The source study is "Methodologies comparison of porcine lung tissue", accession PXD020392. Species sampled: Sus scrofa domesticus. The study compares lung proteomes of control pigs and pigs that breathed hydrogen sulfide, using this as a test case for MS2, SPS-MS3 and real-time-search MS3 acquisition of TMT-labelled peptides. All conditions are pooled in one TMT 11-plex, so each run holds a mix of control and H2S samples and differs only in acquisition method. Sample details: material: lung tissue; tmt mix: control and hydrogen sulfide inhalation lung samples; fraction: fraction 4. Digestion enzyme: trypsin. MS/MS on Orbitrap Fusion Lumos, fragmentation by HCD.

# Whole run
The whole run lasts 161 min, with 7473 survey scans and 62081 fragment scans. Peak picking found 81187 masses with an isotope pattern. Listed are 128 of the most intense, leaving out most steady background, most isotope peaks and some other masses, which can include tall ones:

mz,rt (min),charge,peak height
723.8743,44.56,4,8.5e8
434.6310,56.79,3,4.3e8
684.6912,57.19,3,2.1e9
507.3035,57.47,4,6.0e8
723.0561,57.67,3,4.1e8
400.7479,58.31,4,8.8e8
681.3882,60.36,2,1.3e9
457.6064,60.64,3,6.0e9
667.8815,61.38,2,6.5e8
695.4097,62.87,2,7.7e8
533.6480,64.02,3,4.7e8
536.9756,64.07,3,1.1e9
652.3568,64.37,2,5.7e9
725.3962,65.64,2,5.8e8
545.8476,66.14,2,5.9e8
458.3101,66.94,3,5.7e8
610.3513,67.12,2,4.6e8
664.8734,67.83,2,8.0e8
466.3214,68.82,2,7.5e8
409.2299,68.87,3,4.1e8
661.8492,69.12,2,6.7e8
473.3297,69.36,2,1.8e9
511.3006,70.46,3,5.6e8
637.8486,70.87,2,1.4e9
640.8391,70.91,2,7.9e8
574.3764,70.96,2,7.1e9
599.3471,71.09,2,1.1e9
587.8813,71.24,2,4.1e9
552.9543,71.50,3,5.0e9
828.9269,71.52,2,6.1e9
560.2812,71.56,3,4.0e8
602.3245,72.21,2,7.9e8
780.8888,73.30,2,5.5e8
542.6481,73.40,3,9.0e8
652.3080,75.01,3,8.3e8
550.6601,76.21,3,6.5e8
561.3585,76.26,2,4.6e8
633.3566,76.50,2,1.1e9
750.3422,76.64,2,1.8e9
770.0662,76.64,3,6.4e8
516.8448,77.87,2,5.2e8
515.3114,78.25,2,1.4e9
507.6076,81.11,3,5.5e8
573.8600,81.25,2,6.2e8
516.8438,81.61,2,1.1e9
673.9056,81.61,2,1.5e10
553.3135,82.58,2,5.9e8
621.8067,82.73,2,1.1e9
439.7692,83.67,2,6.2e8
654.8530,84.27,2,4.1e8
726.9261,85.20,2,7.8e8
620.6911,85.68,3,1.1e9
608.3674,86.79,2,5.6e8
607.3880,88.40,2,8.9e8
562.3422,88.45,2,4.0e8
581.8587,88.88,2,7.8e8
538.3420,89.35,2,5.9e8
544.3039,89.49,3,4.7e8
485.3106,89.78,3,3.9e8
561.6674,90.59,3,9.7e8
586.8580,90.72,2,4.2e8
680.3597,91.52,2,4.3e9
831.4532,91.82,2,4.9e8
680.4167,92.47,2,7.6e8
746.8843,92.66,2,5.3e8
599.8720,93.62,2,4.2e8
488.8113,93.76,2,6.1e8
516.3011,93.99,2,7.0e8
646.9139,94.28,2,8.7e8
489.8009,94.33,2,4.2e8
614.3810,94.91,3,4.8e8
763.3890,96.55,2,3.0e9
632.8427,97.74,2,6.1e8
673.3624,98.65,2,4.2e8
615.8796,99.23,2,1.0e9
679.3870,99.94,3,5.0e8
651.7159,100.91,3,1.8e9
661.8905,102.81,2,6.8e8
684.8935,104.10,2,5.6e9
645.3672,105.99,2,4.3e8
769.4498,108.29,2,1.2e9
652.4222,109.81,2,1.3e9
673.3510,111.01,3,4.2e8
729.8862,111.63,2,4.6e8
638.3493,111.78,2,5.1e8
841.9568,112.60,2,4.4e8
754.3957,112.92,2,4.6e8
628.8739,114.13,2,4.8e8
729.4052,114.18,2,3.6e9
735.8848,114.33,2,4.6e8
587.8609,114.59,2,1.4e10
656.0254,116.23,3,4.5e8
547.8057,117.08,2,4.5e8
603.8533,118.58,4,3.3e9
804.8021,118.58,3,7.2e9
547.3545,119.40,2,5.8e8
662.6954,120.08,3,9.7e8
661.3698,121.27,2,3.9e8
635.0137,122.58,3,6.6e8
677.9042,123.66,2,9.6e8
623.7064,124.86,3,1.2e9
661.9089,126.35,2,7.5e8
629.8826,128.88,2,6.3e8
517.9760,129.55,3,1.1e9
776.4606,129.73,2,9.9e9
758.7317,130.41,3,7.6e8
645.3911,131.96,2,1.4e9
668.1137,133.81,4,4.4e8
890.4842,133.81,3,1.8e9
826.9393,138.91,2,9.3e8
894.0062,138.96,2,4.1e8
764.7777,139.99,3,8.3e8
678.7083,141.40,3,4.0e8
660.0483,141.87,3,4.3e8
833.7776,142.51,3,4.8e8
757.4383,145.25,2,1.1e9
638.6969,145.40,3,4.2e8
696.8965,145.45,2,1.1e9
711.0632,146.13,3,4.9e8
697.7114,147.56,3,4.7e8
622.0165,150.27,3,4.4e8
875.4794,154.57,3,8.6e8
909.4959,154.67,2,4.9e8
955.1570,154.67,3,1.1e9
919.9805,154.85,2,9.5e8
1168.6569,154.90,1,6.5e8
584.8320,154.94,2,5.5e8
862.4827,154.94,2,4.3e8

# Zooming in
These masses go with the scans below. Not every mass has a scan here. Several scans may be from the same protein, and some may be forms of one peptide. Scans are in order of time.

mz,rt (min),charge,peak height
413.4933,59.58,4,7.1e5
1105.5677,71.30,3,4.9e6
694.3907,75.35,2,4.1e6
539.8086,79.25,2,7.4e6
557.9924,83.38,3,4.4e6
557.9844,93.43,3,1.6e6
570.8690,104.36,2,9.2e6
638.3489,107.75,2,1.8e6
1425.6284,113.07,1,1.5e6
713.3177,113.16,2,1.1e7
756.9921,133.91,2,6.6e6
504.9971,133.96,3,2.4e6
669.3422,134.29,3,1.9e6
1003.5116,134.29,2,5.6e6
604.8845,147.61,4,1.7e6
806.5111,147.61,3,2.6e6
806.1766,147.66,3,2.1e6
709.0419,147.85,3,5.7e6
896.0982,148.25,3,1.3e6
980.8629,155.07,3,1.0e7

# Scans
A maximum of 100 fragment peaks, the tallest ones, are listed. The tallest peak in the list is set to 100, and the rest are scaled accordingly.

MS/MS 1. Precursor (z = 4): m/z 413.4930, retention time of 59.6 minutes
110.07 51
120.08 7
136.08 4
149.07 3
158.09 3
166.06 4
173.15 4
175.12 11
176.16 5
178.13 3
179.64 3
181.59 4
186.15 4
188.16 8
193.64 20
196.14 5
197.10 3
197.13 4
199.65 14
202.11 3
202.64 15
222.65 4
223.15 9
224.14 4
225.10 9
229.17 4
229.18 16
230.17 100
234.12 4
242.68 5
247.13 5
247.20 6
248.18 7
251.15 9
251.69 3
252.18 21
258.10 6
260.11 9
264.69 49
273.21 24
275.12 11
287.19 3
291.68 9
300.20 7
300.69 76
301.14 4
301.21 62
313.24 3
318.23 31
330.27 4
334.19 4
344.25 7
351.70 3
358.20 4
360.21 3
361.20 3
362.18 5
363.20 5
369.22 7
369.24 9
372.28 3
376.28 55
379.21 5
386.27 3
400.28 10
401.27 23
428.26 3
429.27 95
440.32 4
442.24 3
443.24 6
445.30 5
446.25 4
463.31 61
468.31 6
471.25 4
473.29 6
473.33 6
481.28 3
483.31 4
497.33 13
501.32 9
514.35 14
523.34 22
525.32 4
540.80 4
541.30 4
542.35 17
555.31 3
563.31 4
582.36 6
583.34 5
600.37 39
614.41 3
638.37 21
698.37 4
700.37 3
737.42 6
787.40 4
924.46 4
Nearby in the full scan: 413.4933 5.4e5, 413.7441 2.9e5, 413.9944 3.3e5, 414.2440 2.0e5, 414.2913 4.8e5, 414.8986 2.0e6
Ranked matches:
1. [+229.1629]-AVTLLHSHTVTSR (secure, 98%)
Protein: Stalled ribosome sensor GCN1 (GCN1L1, K9IW91)
Explained peaks: 230.17 (whole tag), 301.21 (b1), 110.07 (immonium H), 273.21 (a1), 175.12 (y1), 400.28 (b2), 501.32 (b3), 473.33 (a3), 363.20 (y3), 483.31 (b3-H2O), 787.40 (y7), 924.46 (y8), 563.31 (y5), 158.09 (y1-NH3), 614.41 (b4), 700.37 (y6), 372.28 (a2)

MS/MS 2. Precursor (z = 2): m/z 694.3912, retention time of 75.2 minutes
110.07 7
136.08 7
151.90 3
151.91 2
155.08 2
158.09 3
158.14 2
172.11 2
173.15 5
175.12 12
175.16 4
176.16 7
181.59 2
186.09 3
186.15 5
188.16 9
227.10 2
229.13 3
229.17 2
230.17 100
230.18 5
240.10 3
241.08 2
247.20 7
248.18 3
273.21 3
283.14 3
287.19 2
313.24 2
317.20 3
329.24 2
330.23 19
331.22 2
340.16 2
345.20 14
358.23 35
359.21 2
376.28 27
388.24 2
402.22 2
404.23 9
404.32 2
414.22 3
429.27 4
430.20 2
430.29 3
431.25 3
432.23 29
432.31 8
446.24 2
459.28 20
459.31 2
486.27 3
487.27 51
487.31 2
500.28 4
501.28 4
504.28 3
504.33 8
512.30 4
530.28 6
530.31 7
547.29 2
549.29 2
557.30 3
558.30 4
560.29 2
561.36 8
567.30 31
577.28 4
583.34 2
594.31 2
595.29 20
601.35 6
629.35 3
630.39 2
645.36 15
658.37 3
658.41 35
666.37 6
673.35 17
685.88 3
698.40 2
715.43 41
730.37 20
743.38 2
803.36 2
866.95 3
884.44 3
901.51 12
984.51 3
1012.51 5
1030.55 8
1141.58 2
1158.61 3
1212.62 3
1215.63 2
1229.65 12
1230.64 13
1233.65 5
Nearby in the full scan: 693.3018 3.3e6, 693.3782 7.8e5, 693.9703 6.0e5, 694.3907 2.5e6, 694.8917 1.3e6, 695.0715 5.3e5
Ranked matches:
1. [+229.1629]-QEWGPGQK[+229.1629] (secure, 99%)
Protein: RNA polymerase-associated protein CTR9 homolog (A0A480DM76)
Explained peaks: 230.17 (whole tag), 487.27 (b2), 715.43 (y5), 658.41 (y4), 358.23 (b1), 376.28 (y1), 730.37 (b4), 459.28 (a2), 330.23 (a1), 673.35 (b3), 645.36 (a3), 901.51 (y6), 504.33 (y2), 1030.55 (y7), 561.36 (y3), 1012.51 (b7), 158.09 (internal GQ-CO), 685.88 (parent-NH3++), 283.14 (internal PGQ), 984.51 (a7), 884.44 (b6), 186.09 (internal GQ), 340.16 (internal GPGQ), 487.31 (y2-NH3), 698.40 (y5-NH3), 155.08 (internal GP)
Probable second peptide in the scan: [+229.1629]-GAATAGQQEPEK[+229.1629]ESGGSIDEVTR, 4+, precursor 694.61. Ions: 175.12 (y1), 429.27 (b3), 504.28 (y4), 530.31 (b4), 601.35 (b5), 658.37 (b6)

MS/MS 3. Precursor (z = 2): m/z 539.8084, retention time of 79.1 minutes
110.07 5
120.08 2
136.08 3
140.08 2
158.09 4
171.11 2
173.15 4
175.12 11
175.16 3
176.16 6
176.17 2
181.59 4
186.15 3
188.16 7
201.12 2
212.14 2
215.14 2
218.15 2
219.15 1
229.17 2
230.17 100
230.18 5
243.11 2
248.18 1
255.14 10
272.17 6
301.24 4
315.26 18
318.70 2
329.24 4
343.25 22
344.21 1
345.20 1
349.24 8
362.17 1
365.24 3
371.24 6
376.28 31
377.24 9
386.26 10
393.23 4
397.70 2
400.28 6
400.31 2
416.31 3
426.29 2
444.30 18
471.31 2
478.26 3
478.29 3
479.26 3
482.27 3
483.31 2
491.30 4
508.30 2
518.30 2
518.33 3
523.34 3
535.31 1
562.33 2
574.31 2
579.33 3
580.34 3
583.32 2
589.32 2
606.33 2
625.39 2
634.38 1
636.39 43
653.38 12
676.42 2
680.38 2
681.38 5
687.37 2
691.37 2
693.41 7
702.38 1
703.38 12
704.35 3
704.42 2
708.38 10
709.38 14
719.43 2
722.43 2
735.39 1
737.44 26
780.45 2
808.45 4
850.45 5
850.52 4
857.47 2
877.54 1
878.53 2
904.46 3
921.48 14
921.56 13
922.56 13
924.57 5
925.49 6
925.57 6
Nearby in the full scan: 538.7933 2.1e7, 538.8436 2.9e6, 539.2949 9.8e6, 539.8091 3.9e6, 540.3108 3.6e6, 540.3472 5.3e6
Ranked matches:
1. [+229.1629]-FTTEVPR (favoured, 70%)
2. something else (outside chance, 30%)
Protein: Stalled ribosome sensor GCN1 (GCN1L1, K9IW91), if the peptide is right
Explained peaks: 230.17 (whole tag), 175.12 (y1), 255.14 (y2-NH3), 708.38 (b4), 377.24 (b1), 349.24 (a1), 272.17 (y2), 371.24 (y3), 158.09 (y1-NH3), 478.29 (b2), 482.27 (y4-H2O), 579.33 (b3), 120.08 (immonium F), 680.38 (a4), 583.32 (y5-H2O), 702.38 (y6)

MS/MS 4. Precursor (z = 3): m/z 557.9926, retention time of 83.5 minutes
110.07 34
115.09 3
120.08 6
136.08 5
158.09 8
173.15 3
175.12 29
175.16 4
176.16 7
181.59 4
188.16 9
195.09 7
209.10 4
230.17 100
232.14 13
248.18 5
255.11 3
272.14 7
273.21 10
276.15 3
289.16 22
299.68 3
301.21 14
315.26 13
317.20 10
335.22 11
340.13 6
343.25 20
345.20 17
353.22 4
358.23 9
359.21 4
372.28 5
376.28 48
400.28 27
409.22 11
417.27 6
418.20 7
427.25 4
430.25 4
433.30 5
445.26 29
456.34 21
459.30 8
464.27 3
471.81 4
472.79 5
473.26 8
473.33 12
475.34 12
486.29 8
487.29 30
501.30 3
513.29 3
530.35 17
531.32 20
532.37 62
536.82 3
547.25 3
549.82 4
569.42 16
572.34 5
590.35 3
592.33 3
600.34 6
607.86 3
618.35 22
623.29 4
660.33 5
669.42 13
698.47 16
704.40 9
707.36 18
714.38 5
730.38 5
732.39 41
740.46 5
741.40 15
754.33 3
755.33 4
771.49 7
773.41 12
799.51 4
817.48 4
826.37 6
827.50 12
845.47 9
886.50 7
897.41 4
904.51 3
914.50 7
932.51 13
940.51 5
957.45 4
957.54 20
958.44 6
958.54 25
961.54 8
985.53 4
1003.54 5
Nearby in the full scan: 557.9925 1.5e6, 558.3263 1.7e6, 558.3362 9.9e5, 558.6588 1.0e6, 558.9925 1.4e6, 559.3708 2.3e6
Ranked matches:
1. [+229.1629]-AVMSNLSAHGVK[+229.1629] (secure, 99%)
Protein: Stalled ribosome sensor GCN1 (GCN1L1, K9IW91)
Explained peaks: 230.17 (whole tag), 532.37 (y3), 376.28 (y1), 732.39 (b5), 110.07 (immonium H), 400.28 (b2), 618.35 (b4), 531.32 (b3), 301.21 (b1), 669.42 (y4), 932.51 (b7), 827.50 (y6), 475.34 (y2), 409.22 (internal LSAH), 335.22 (y4++), 273.21 (a1), 845.47 (b6), 704.40 (a5), 914.50 (b7-H2O), 600.34 (b4-H2O), 372.28 (a2), 740.46 (y5), 714.38 (b5-H2O), 1003.54 (b8), 985.53 (b8-H2O), 817.48 (a6), 904.51 (a7), 590.35 (a4)
Probable second peptide in the scan: [+229.1629]-ILIEENR, 2+, precursor 558.34. Ions: 175.12 (y1), 289.16 (y2), 418.20 (y3), 456.34 (b2), 547.25 (y4), 569.42 (b3), 660.33 (y5), 698.47 (b4), 773.41 (y6)

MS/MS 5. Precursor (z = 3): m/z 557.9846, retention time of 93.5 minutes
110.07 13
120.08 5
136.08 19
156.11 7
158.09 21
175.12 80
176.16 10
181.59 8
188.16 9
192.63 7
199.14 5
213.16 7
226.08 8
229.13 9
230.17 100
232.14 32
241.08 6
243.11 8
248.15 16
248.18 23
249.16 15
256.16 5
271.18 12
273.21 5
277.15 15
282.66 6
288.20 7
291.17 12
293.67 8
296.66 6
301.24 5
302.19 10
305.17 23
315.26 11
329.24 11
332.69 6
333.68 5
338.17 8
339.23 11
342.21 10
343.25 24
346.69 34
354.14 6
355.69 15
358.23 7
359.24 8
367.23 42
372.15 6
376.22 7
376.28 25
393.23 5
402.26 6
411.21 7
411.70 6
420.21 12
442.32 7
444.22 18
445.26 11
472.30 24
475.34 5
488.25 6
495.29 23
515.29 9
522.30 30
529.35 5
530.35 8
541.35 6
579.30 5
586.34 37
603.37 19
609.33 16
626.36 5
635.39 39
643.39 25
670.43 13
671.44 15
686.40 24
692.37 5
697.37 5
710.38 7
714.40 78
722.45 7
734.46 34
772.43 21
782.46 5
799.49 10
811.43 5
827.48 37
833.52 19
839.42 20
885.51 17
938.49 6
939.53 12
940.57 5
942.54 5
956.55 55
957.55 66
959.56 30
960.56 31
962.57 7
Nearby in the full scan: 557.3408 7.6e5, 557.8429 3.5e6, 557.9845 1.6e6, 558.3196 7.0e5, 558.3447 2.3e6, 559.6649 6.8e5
Ranked matches:
1. [+229.1629]-HQNTEVVLYLAR (secure, 99%)
Protein: RNA polymerase-associated protein CTR9 homolog (A0A480DM76)
Explained peaks: 230.17 (whole tag), 175.12 (y1), 367.23 (b1), 635.39 (y5), 734.46 (y6), 346.69 (b4-H2O++), 522.30 (y4), 495.29 (b2), 305.17 (b3++), 158.09 (y1-NH3), 839.42 (b5), 833.52 (y7), 136.08 (immonium Y), 248.15 (b2++), 609.33 (b3), 355.69 (b4++), 110.07 (immonium H), 420.21 (b5++), 339.23 (a1), 342.21 (y3-NH3), 229.13 (y2-NH3), 359.24 (y3), 411.21 (b5-H2O++), 962.57 (y8), 376.22 (internal VLY), 710.38 (b4), 938.49 (b6), 411.70 (b5-NH3++), 296.66 (b3-NH3++), 811.43 (a5), 692.37 (b4-H2O)

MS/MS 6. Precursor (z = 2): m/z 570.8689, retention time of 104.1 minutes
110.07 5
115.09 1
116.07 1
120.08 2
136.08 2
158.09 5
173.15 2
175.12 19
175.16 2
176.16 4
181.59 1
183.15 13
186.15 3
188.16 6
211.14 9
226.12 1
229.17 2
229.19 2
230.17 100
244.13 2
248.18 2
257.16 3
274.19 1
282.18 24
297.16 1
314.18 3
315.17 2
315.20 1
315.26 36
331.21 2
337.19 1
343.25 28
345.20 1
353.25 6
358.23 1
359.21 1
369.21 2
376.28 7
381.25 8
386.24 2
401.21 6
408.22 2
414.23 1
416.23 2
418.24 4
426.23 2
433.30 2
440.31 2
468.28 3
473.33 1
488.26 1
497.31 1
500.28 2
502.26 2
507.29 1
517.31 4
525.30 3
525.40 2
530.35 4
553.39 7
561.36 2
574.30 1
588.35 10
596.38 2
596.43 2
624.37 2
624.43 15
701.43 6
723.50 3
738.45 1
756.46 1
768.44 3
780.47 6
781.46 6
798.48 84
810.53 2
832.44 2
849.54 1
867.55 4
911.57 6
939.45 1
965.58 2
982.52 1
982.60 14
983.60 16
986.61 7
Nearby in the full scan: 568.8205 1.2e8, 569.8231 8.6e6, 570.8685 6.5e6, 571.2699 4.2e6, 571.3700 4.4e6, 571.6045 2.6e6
Ranked matches:
1. [+229.1629]-IPIAVSGVR (secure, 99%)
Protein: Stalled ribosome sensor GCN1 (GCN1L1, K9IW91)
Explained peaks: 230.17 (whole tag), 798.48 (y8), 315.26 (a1), 343.25 (b1), 282.18 (internal PIA), 175.12 (y1), 624.43 (b4), 183.15 (internal PI-CO), 588.35 (y6), 211.14 (internal PI), 381.25 (internal PIAV), 553.39 (b3), 781.46 (y8-NH3), 780.47 (y8-H2O), 401.21 (y4-NH3), 701.43 (y7), 158.09 (y1-NH3), 418.24 (y4), 867.55 (b7), 517.31 (y5), 525.30 (internal PIAVSG), 314.18 (y3-NH3), 468.28 (internal PIAVS), 257.16 (y2-NH3), 723.50 (b5), 331.21 (y3), 810.53 (b6), 244.13 (internal VSG), 315.17 (internal AVSG), 500.28 (y5-NH3), 440.31 (b2), 525.40 (a3), 596.43 (a4), 226.12 (internal VSG-H2O), 849.54 (b7-H2O), 274.19 (y2)

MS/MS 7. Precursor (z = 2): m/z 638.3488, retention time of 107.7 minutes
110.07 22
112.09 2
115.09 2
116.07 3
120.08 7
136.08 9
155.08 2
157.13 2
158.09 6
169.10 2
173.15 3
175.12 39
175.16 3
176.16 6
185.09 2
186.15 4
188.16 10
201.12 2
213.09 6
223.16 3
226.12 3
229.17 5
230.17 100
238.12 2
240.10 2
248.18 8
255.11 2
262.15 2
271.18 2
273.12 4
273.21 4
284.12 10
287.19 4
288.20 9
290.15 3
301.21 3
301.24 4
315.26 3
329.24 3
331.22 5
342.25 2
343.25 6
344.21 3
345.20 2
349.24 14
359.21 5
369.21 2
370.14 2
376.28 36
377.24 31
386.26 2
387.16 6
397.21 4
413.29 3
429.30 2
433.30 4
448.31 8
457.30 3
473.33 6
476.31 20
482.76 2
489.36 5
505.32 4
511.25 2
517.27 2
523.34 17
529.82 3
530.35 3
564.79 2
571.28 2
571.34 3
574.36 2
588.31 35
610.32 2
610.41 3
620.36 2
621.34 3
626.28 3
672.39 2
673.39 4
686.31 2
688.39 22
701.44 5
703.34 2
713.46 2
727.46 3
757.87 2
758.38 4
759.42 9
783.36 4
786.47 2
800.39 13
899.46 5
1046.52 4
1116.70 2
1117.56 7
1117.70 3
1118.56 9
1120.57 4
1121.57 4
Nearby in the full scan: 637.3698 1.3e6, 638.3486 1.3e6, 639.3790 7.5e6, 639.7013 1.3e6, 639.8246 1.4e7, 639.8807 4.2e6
Ranked matches:
1. [+229.1629]-FVPDALNDR (secure, 99%)
Protein: Stalled ribosome sensor GCN1 (GCN1L1, K9IW91)
Explained peaks: 230.17 (whole tag), 175.12 (y1), 588.31 (y5), 377.24 (b1), 688.39 (b4), 476.31 (b2), 349.24 (a1), 800.39 (y7), 284.12 (internal PDA), 759.42 (b5), 448.31 (a2), 120.08 (immonium F), 158.09 (y1-NH3), 387.16 (y3-NH3), 899.46 (y8), 783.36 (y7-NH3), 273.12 (y2-NH3), 397.21 (internal PDAL), 626.28 (internal PDALND), 290.15 (y2), 703.34 (y6), 517.27 (y4), 571.28 (y5-NH3), 686.31 (y6-NH3), 112.09 (immonium R-NH3), 511.25 (internal PDALN)

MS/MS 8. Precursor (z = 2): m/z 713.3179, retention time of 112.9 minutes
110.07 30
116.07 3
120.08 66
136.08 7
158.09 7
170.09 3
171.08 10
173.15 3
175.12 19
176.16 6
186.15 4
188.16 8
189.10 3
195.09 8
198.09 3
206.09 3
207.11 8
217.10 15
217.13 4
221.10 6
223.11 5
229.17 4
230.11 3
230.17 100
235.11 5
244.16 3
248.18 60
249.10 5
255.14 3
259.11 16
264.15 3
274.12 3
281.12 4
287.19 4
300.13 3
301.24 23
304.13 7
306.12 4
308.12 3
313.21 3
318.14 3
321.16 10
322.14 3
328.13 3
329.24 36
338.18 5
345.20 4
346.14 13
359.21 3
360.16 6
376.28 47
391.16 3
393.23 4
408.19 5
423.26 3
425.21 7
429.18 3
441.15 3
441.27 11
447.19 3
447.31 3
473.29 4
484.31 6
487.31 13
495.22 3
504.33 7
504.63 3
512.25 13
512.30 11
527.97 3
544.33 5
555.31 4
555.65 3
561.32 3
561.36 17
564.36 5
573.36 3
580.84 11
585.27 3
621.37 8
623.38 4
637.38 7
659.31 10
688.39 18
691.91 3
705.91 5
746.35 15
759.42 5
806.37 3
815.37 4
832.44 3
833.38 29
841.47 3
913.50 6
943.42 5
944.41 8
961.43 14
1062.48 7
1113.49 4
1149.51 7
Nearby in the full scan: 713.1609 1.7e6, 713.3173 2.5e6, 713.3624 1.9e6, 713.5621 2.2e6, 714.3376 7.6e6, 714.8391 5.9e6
Ranked matches:
1. [+42.0106]-SFSTQSSFSSYR (secure, 99%)
Protein: Keratin 18 (KRT18, A0A5G2RBD3) (or a close relative)
Explained peaks: 120.08 (immonium F), 833.38 (y7), 175.12 (y1), 259.11 (b2-H2O), 746.35 (y6), 961.43 (y8), 512.25 (y4), 346.14 (b3-H2O), 659.31 (y5), 321.16 (y2-NH3), 944.41 (y8-NH3), 425.21 (y3), 304.13 (internal SSF-H2O), 1149.51 (y10), 1062.48 (y9), 158.09 (y1-NH3), 136.08 (immonium Y), 338.18 (y2), 408.19 (y3-NH3), 943.42 (y8-H2O), 815.37 (y7-H2O), 447.19 (b4-H2O), 495.22 (y4-NH3), 322.14 (internal SSF)

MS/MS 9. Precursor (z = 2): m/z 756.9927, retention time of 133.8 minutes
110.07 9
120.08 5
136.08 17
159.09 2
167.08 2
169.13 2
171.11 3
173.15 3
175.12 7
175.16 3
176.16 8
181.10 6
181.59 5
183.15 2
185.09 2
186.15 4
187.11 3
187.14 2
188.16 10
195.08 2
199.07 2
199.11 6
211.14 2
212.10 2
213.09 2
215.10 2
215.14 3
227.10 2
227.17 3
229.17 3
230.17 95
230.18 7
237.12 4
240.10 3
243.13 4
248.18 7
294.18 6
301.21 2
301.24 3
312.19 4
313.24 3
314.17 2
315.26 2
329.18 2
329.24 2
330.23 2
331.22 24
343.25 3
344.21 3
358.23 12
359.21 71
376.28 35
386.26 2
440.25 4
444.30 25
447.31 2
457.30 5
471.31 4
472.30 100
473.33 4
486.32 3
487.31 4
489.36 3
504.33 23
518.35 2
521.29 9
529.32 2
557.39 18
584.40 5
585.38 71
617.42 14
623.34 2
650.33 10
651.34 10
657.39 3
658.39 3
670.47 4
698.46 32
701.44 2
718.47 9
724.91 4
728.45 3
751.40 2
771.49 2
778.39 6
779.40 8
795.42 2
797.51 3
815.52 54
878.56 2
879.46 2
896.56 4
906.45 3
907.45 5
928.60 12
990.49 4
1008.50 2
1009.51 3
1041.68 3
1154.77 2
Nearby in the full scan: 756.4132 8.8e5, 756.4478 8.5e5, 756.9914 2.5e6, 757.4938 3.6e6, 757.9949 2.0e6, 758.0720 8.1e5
Ranked matches:
1. [+229.1629]-ELILPTIQK[+229.1629] (secure, 99%)
Protein: Stalled ribosome sensor GCN1 (GCN1L1, K9IW91)
Explained peaks: 472.30 (b2), 230.17 (whole tag), 585.38 (b3), 359.21 (b1), 815.52 (y5), 376.28 (y1), 698.46 (b4), 444.30 (a2), 331.22 (a1), 504.33 (y2), 557.39 (a3), 617.42 (y3), 928.60 (y6), 718.47 (y4), 181.10 (internal PT-H2O), 199.11 (internal PT), 294.18 (internal LPT-H2O), 896.56 (b6), 670.47 (a4), 440.25 (internal PTIQ), 312.19 (internal LPT), 487.31 (y2-NH3), 797.51 (y5-H2O), 1041.68 (y7), 227.17 (internal LI), 486.32 (y2-H2O), 215.14 (internal TI), 171.11 (internal PT-CO), 878.56 (b6-H2O), 183.15 (internal LP-CO), 211.14 (internal LP), 187.14 (internal TI-CO), 1154.77 (y8), 701.44 (y4-NH3)

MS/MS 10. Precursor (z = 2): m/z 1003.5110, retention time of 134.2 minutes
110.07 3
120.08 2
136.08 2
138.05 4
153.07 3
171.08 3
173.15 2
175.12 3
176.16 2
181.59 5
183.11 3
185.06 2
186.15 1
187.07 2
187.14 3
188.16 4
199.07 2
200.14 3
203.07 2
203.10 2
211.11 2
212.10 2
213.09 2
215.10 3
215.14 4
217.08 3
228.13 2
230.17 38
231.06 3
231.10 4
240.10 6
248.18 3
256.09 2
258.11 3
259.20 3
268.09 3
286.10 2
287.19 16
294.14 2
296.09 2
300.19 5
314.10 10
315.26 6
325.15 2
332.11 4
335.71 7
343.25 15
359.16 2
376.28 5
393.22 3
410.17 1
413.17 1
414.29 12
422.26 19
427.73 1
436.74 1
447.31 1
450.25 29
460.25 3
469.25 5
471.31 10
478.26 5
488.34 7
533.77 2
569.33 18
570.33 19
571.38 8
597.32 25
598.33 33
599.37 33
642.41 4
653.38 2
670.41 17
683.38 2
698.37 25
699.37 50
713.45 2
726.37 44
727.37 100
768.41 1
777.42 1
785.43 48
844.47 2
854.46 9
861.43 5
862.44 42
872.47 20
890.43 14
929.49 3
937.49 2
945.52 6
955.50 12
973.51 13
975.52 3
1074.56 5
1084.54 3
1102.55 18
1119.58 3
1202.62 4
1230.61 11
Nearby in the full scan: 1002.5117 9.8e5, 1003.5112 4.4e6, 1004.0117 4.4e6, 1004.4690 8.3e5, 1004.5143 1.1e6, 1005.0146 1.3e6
Ranked matches:
1. [+229.1629]-LAGQADSTEQVDDTILT (secure, 99%)
Protein: Stalled ribosome sensor GCN1 (GCN1L1, K9IW91)
Explained peaks: 785.43 (b6), 230.17 (whole tag), 599.37 (b4), 872.47 (b7), 1102.55 (b9), 670.41 (b5), 343.25 (b1), 973.51 (b8), 955.50 (b8-H2O), 414.29 (b2), 1230.61 (b10), 471.31 (b3), 314.10 (internal DDT-H2O), 854.46 (b7-H2O), 571.38 (a4), 945.52 (a8), 315.26 (a1), 1074.56 (a9), 215.14 (y2-H2O), 1202.62 (a10), 332.11 (internal DDT), 642.41 (a5), 1084.54 (b9-H2O), 844.47 (a7), 359.16 (internal TEQ), 653.38 (b5-NH3), 768.41 (b6-NH3)

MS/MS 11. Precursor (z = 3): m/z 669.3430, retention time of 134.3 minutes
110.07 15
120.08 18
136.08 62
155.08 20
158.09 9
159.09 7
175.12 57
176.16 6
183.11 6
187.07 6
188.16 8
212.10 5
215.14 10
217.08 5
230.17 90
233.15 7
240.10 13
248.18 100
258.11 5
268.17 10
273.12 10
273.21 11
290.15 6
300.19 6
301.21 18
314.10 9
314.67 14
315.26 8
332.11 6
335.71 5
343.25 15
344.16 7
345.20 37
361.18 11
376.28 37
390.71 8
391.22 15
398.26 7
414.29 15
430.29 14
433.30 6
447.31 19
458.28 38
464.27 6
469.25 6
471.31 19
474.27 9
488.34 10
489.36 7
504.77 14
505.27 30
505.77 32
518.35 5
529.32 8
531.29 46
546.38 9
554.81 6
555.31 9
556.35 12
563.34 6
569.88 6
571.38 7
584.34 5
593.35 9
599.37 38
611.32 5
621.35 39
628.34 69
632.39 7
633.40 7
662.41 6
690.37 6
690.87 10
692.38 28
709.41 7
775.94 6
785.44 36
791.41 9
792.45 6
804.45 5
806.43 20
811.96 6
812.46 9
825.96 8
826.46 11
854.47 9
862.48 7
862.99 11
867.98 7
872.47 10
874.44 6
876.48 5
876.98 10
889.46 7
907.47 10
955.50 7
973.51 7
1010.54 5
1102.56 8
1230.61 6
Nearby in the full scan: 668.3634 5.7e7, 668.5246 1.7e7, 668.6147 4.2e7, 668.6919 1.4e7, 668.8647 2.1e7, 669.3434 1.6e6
The same neutral mass as scan 10, in a different charge state and at about the same time. The peaks in common include that scan's b2, b3, b4, b6, b7, b8, b9 and b10.
Ranked matches:
1. [+229.1629]-LAGQADSTEQVDDTILT (probable, 90%)
Protein: Stalled ribosome sensor GCN1 (GCN1L1, K9IW91)
Explained peaks: 230.17 (whole tag), 599.37 (b4), 785.44 (b6), 471.31 (b3), 343.25 (b1), 414.29 (b2), 872.47 (b7), 215.14 (y2-H2O), 1102.56 (b9), 315.26 (a1), 233.15 (y2), 571.38 (a4), 955.50 (b8-H2O), 973.51 (b8), 1230.61 (b10)

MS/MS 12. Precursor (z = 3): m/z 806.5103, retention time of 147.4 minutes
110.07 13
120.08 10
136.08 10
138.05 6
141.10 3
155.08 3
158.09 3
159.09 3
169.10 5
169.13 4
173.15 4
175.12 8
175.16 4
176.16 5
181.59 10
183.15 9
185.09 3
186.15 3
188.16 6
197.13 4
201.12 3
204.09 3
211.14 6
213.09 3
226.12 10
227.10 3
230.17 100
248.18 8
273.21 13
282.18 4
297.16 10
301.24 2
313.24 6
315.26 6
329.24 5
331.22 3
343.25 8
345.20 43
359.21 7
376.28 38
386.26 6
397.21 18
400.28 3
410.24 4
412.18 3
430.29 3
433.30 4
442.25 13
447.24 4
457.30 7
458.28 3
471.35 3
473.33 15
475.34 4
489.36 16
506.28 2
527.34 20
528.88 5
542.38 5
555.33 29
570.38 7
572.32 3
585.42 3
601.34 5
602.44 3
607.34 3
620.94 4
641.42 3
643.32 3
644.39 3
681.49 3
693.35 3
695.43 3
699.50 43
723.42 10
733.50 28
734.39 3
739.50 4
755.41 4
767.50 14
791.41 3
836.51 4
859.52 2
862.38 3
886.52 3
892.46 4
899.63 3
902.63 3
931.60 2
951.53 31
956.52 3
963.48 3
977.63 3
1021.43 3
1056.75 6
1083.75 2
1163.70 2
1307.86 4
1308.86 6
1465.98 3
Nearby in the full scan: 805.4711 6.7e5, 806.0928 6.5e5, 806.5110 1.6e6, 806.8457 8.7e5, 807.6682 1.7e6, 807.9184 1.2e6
Ranked matches:
1. [+229.1629]-DPLPALDPQAIK[+229.1629]PILK[+229.1629] isolated at M+1 (secure, 99%)
Protein: Stalled ribosome sensor GCN1 (GCN1L1, K9IW91)
Explained peaks: 230.17 (whole tag), 699.50 (y4), 345.20 (b1), 376.28 (y1), 951.53 (b7), 555.33 (b3), 733.50 (y9++), 527.34 (a3), 397.21 (internal PALD), 489.36 (y2), 767.50 (internal PQAIK[+229.1629]), 442.25 (b2), 297.16 (internal PQA), 723.42 (b5), 1056.75 (y5), 528.88 (y5++), 542.38 (internal AIK[+229.1629]), 836.51 (b6), 620.94 (y7++), 410.24 (internal PQAI), 282.18 (internal LPA), 681.49 (y4-H2O), 1465.98 (y9), 412.18 (internal DPQA), 695.43 (a5), 607.34 (internal PLPALD), 602.44 (y3), 471.35 (y2-H2O), 585.42 (y6++), 931.60 (y13++), 859.52 (b12++)

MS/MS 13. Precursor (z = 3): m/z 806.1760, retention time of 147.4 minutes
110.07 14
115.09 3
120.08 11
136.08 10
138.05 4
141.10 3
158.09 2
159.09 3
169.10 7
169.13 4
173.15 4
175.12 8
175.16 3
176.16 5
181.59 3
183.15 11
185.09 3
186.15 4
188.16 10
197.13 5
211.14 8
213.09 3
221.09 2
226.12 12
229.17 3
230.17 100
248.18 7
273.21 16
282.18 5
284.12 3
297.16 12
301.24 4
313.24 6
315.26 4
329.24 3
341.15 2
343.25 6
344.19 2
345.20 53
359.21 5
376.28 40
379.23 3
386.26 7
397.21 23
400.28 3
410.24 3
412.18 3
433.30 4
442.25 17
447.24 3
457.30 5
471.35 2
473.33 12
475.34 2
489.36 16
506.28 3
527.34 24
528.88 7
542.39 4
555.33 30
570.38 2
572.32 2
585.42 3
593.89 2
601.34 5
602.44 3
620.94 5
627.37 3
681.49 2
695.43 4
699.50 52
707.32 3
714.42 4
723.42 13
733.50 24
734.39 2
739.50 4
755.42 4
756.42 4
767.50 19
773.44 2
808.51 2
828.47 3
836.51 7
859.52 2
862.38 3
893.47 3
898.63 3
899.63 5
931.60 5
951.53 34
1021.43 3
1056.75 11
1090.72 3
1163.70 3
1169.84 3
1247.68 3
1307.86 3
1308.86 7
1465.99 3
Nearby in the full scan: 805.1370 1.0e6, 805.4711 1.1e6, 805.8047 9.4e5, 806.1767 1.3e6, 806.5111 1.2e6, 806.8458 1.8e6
Ranked matches:
1. [+229.1629]-DPLPALDPQAIK[+229.1629]PILK[+229.1629] (secure, 99%)
Protein: Stalled ribosome sensor GCN1 (GCN1L1, K9IW91)
Explained peaks: 230.17 (whole tag), 345.20 (b1), 699.50 (y4), 376.28 (y1), 951.53 (b7), 555.33 (b3), 527.34 (a3), 733.50 (y9++), 397.21 (internal PALD), 767.50 (internal PQAIK[+229.1629]), 442.25 (b2), 489.36 (y2), 723.42 (b5), 226.12 (internal PQ), 297.16 (internal PQA), 1056.75 (y5), 183.15 (internal PL-CO), 211.14 (internal PL), 528.88 (y5++), 169.10 (internal PA), 836.51 (b6), 620.94 (y7++), 282.18 (internal LPA), 931.60 (y13++), 695.43 (a5), 542.39 (internal AIK[+229.1629]), 141.10 (internal PA-CO), 185.09 (internal DP-CO), 1465.99 (y9), 602.44 (y3), 1169.84 (y6), 213.09 (internal DP), 379.23 (internal PLPA), 585.42 (y6++), 1247.68 (b10), 412.18 (internal DPQA), 410.24 (internal PQAI), 808.51 (a6), 859.52 (b12++), 681.49 (y4-H2O), 341.15 (internal DPQ), 471.35 (y2-H2O)

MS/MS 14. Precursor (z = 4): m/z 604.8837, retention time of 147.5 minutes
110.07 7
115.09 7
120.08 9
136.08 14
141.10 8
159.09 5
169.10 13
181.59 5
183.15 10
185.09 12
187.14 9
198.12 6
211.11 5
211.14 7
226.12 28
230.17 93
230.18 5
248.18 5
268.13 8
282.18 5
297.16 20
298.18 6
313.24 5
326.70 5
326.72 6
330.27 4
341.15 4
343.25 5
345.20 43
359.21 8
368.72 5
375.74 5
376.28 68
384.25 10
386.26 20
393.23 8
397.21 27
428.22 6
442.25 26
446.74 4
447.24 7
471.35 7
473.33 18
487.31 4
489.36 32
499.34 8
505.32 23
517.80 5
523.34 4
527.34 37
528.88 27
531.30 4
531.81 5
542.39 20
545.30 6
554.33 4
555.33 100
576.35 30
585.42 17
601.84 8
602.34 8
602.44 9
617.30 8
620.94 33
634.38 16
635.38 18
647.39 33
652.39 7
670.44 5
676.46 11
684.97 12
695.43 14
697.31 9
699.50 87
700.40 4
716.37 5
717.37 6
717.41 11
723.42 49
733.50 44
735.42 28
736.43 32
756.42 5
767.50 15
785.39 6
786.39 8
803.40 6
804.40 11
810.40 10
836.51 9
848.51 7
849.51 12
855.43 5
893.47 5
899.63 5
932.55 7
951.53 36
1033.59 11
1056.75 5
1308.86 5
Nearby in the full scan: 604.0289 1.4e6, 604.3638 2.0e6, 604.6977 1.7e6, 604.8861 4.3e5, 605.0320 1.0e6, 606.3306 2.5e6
The same neutral mass as scan 13, in a different charge state and at about the same time. Recurring here: that scan's y2, y3, y4, y5, y5++, y6++, y7++ and y9++.
Ranked matches:
1. [+229.1629]-DPLPALDPQAIK[+229.1629]PILK[+229.1629] (secure, 99%)
Protein: Stalled ribosome sensor GCN1 (GCN1L1, K9IW91)
Explained peaks: 555.33 (b3), 230.17 (whole tag), 699.50 (y4), 376.28 (y1), 723.42 (b5), 733.50 (y9++), 345.20 (b1), 527.34 (a3), 951.53 (b7), 620.94 (y7++), 489.36 (y2), 226.12 (internal PQ), 528.88 (y5++), 397.21 (internal PALD), 442.25 (b2), 542.39 (internal AIK[+229.1629]), 297.16 (internal PQA), 585.42 (y6++), 634.38 (b4-H2O), 767.50 (internal PQAIK[+229.1629]), 695.43 (a5), 169.10 (internal PA), 684.97 (y8++), 676.46 (y8-NH3++), 183.15 (internal PL-CO), 836.51 (b6), 602.44 (y3), 141.10 (internal PA-CO), 652.39 (b4), 211.14 (internal PL), 471.35 (y2-H2O), 198.12 (internal PQ-CO), 1056.75 (y5), 670.44 (internal QAIK[+229.1629]), 282.18 (internal LPA), 341.15 (internal DPQ)

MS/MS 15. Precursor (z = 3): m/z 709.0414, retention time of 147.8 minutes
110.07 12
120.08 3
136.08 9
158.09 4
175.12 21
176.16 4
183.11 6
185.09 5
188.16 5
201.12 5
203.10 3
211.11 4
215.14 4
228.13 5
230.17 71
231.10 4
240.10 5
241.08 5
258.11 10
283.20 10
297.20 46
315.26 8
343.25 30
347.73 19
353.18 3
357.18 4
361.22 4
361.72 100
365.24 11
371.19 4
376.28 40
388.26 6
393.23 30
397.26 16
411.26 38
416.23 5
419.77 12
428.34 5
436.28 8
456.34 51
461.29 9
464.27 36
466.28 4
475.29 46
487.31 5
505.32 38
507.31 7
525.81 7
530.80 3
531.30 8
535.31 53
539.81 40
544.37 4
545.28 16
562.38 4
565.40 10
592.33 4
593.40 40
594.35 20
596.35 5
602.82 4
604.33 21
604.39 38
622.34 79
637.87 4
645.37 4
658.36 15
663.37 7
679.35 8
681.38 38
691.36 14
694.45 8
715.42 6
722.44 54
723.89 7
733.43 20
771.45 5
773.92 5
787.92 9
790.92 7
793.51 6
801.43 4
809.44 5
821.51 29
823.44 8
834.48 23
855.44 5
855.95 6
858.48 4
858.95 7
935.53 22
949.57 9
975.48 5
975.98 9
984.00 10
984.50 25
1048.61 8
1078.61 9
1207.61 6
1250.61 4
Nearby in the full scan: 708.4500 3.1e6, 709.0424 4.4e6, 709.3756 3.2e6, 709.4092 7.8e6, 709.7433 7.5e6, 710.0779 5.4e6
Ranked matches:
1. [+229.1629]-GEELLSPLNLEQAAYAR plus a sodium ion in place of a proton (+21.982 Da), site not determined (uncertain, 40%)
2. something else (uncertain, 60%)
Protein: Unconventional myosin-Ic (A0A480N643), if the peptide is right
Explained peaks: 230.17 (whole tag), 175.12 (y1), 545.28 (b3), 658.36 (b4), 136.08 (immonium Y), 679.35 (y6), 790.92 (y14++), 855.95 (y15++ isotope), 771.45 (b5), 416.23 (b2), 855.44 (y15++), 858.48 (b6), 1250.61 (y11-NH3), 158.09 (y1-NH3)

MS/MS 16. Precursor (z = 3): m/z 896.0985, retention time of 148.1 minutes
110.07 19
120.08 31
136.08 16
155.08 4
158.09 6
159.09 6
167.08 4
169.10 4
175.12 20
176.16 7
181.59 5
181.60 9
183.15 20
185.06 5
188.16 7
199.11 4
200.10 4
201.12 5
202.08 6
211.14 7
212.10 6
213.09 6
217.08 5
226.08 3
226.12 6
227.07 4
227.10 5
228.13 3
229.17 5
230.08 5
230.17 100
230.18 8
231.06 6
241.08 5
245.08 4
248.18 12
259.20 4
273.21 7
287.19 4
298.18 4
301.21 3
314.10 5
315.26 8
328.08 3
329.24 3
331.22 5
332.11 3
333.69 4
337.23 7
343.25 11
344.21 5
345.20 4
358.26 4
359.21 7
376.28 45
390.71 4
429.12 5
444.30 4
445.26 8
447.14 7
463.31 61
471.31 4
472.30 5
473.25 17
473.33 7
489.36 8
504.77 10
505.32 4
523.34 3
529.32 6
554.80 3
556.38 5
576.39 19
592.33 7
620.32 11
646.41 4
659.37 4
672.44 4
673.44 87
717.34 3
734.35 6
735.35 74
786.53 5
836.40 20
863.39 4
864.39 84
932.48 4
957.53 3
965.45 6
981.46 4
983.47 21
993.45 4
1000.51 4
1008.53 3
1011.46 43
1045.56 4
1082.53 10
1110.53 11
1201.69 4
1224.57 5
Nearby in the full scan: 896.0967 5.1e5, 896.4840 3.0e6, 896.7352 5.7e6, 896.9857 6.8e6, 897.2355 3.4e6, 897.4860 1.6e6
Ranked matches:
1. [+229.1629]-GGEFDEFVNDDTDDDLPISK[+229.1629] (secure, 99%)
Protein: RNA polymerase-associated protein CTR9 homolog (A0A480DM76)
Explained peaks: 230.17 (whole tag), 673.44 (y4), 864.39 (b6), 735.35 (b5), 463.31 (y2), 376.28 (y1), 1011.46 (b7), 120.08 (immonium F), 983.47 (a7), 836.40 (a6), 183.15 (internal LP-CO), 576.39 (y3), 473.25 (b3), 1110.53 (b8), 620.32 (b4), 1082.53 (a8), 445.26 (a3), 592.33 (a4), 447.14 (internal DDTD), 211.14 (internal LP), 337.23 (y4++), 202.08 (internal ND-CO), 231.06 (internal DD), 314.10 (internal DDT-H2O), 201.12 (internal IS), 230.08 (internal ND), 1224.57 (b9), 217.08 (internal DT), 786.53 (y5), 344.21 (b2), 993.45 (b7-H2O), 245.08 (internal DE), 227.07 (internal DE-H2O), 259.20 (a1), 287.19 (b1), 358.26 (y1-H2O), 298.18 (internal PIS), 717.34 (b5-H2O), 332.11 (internal DDT)

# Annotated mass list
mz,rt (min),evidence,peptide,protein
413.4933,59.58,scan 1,[+229.1629]-AVTLLHSHTVTSR,GCN1L1
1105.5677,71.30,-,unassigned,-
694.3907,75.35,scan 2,[+229.1629]-QEWGPGQK[+229.1629],RNA polymerase-associated protein CTR9 homolog (A0A480DM76)
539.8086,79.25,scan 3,[+229.1629]-FTTEVPR (uncertain),"GCN1L1, if the peptide is right"
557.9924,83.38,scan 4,[+229.1629]-AVMSNLSAHGVK[+229.1629],GCN1L1
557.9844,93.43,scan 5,[+229.1629]-HQNTEVVLYLAR,RNA polymerase-associated protein CTR9 homolog (A0A480DM76)
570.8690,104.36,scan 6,[+229.1629]-IPIAVSGVR,GCN1L1
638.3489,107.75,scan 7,[+229.1629]-FVPDALNDR,GCN1L1
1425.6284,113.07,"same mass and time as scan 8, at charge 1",[+42.0106]-SFSTQSSFSSYR,KRT18 (or a close relative)
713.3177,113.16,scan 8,[+42.0106]-SFSTQSSFSSYR,KRT18 (or a close relative)
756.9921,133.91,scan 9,[+229.1629]-ELILPTIQK[+229.1629],GCN1L1
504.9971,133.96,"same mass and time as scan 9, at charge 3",[+229.1629]-ELILPTIQK[+229.1629],GCN1L1
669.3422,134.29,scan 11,[+229.1629]-LAGQADSTEQVDDTILT,GCN1L1
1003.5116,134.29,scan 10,[+229.1629]-LAGQADSTEQVDDTILT,GCN1L1
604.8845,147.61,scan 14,[+229.1629]-DPLPALDPQAIK[+229.1629]PILK[+229.1629],GCN1L1
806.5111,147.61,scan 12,[+229.1629]-DPLPALDPQAIK[+229.1629]PILK[+229.1629] isolated at M+1,GCN1L1
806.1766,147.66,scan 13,[+229.1629]-DPLPALDPQAIK[+229.1629]PILK[+229.1629],GCN1L1
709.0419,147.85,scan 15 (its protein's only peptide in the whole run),[+229.1629]-GEELLSPLNLEQAAYAR + a sodium ion in place of a proton (+21.982 Da) (site open) (only a guess),"Unconventional myosin-Ic (A0A480N643), if the peptide is right (rests on one peptide)"
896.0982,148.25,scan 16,[+229.1629]-GGEFDEFVNDDTDDDLPISK[+229.1629],RNA polymerase-associated protein CTR9 homolog (A0A480DM76)
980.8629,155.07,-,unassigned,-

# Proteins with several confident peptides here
- Scans 1, 4, 6, 7, 9, 10, 11, 12, 13 and 14: 7 peptides of Stalled ribosome sensor GCN1 (GCN1L1, K9IW91). These scans cover residues 260-268, 950-962, 1260-1268, 1485-1496, 2522-2530, 2580-2595 and 2655-2671 of its 2671 residues. Scan 3 may belong here too.
- Scans 2, 5 and 16: 3 peptides of RNA polymerase-associated protein CTR9 homolog (A0A480DM76). These scans cover residues 579-586, 714-725 and 914-933 of its 1171 residues.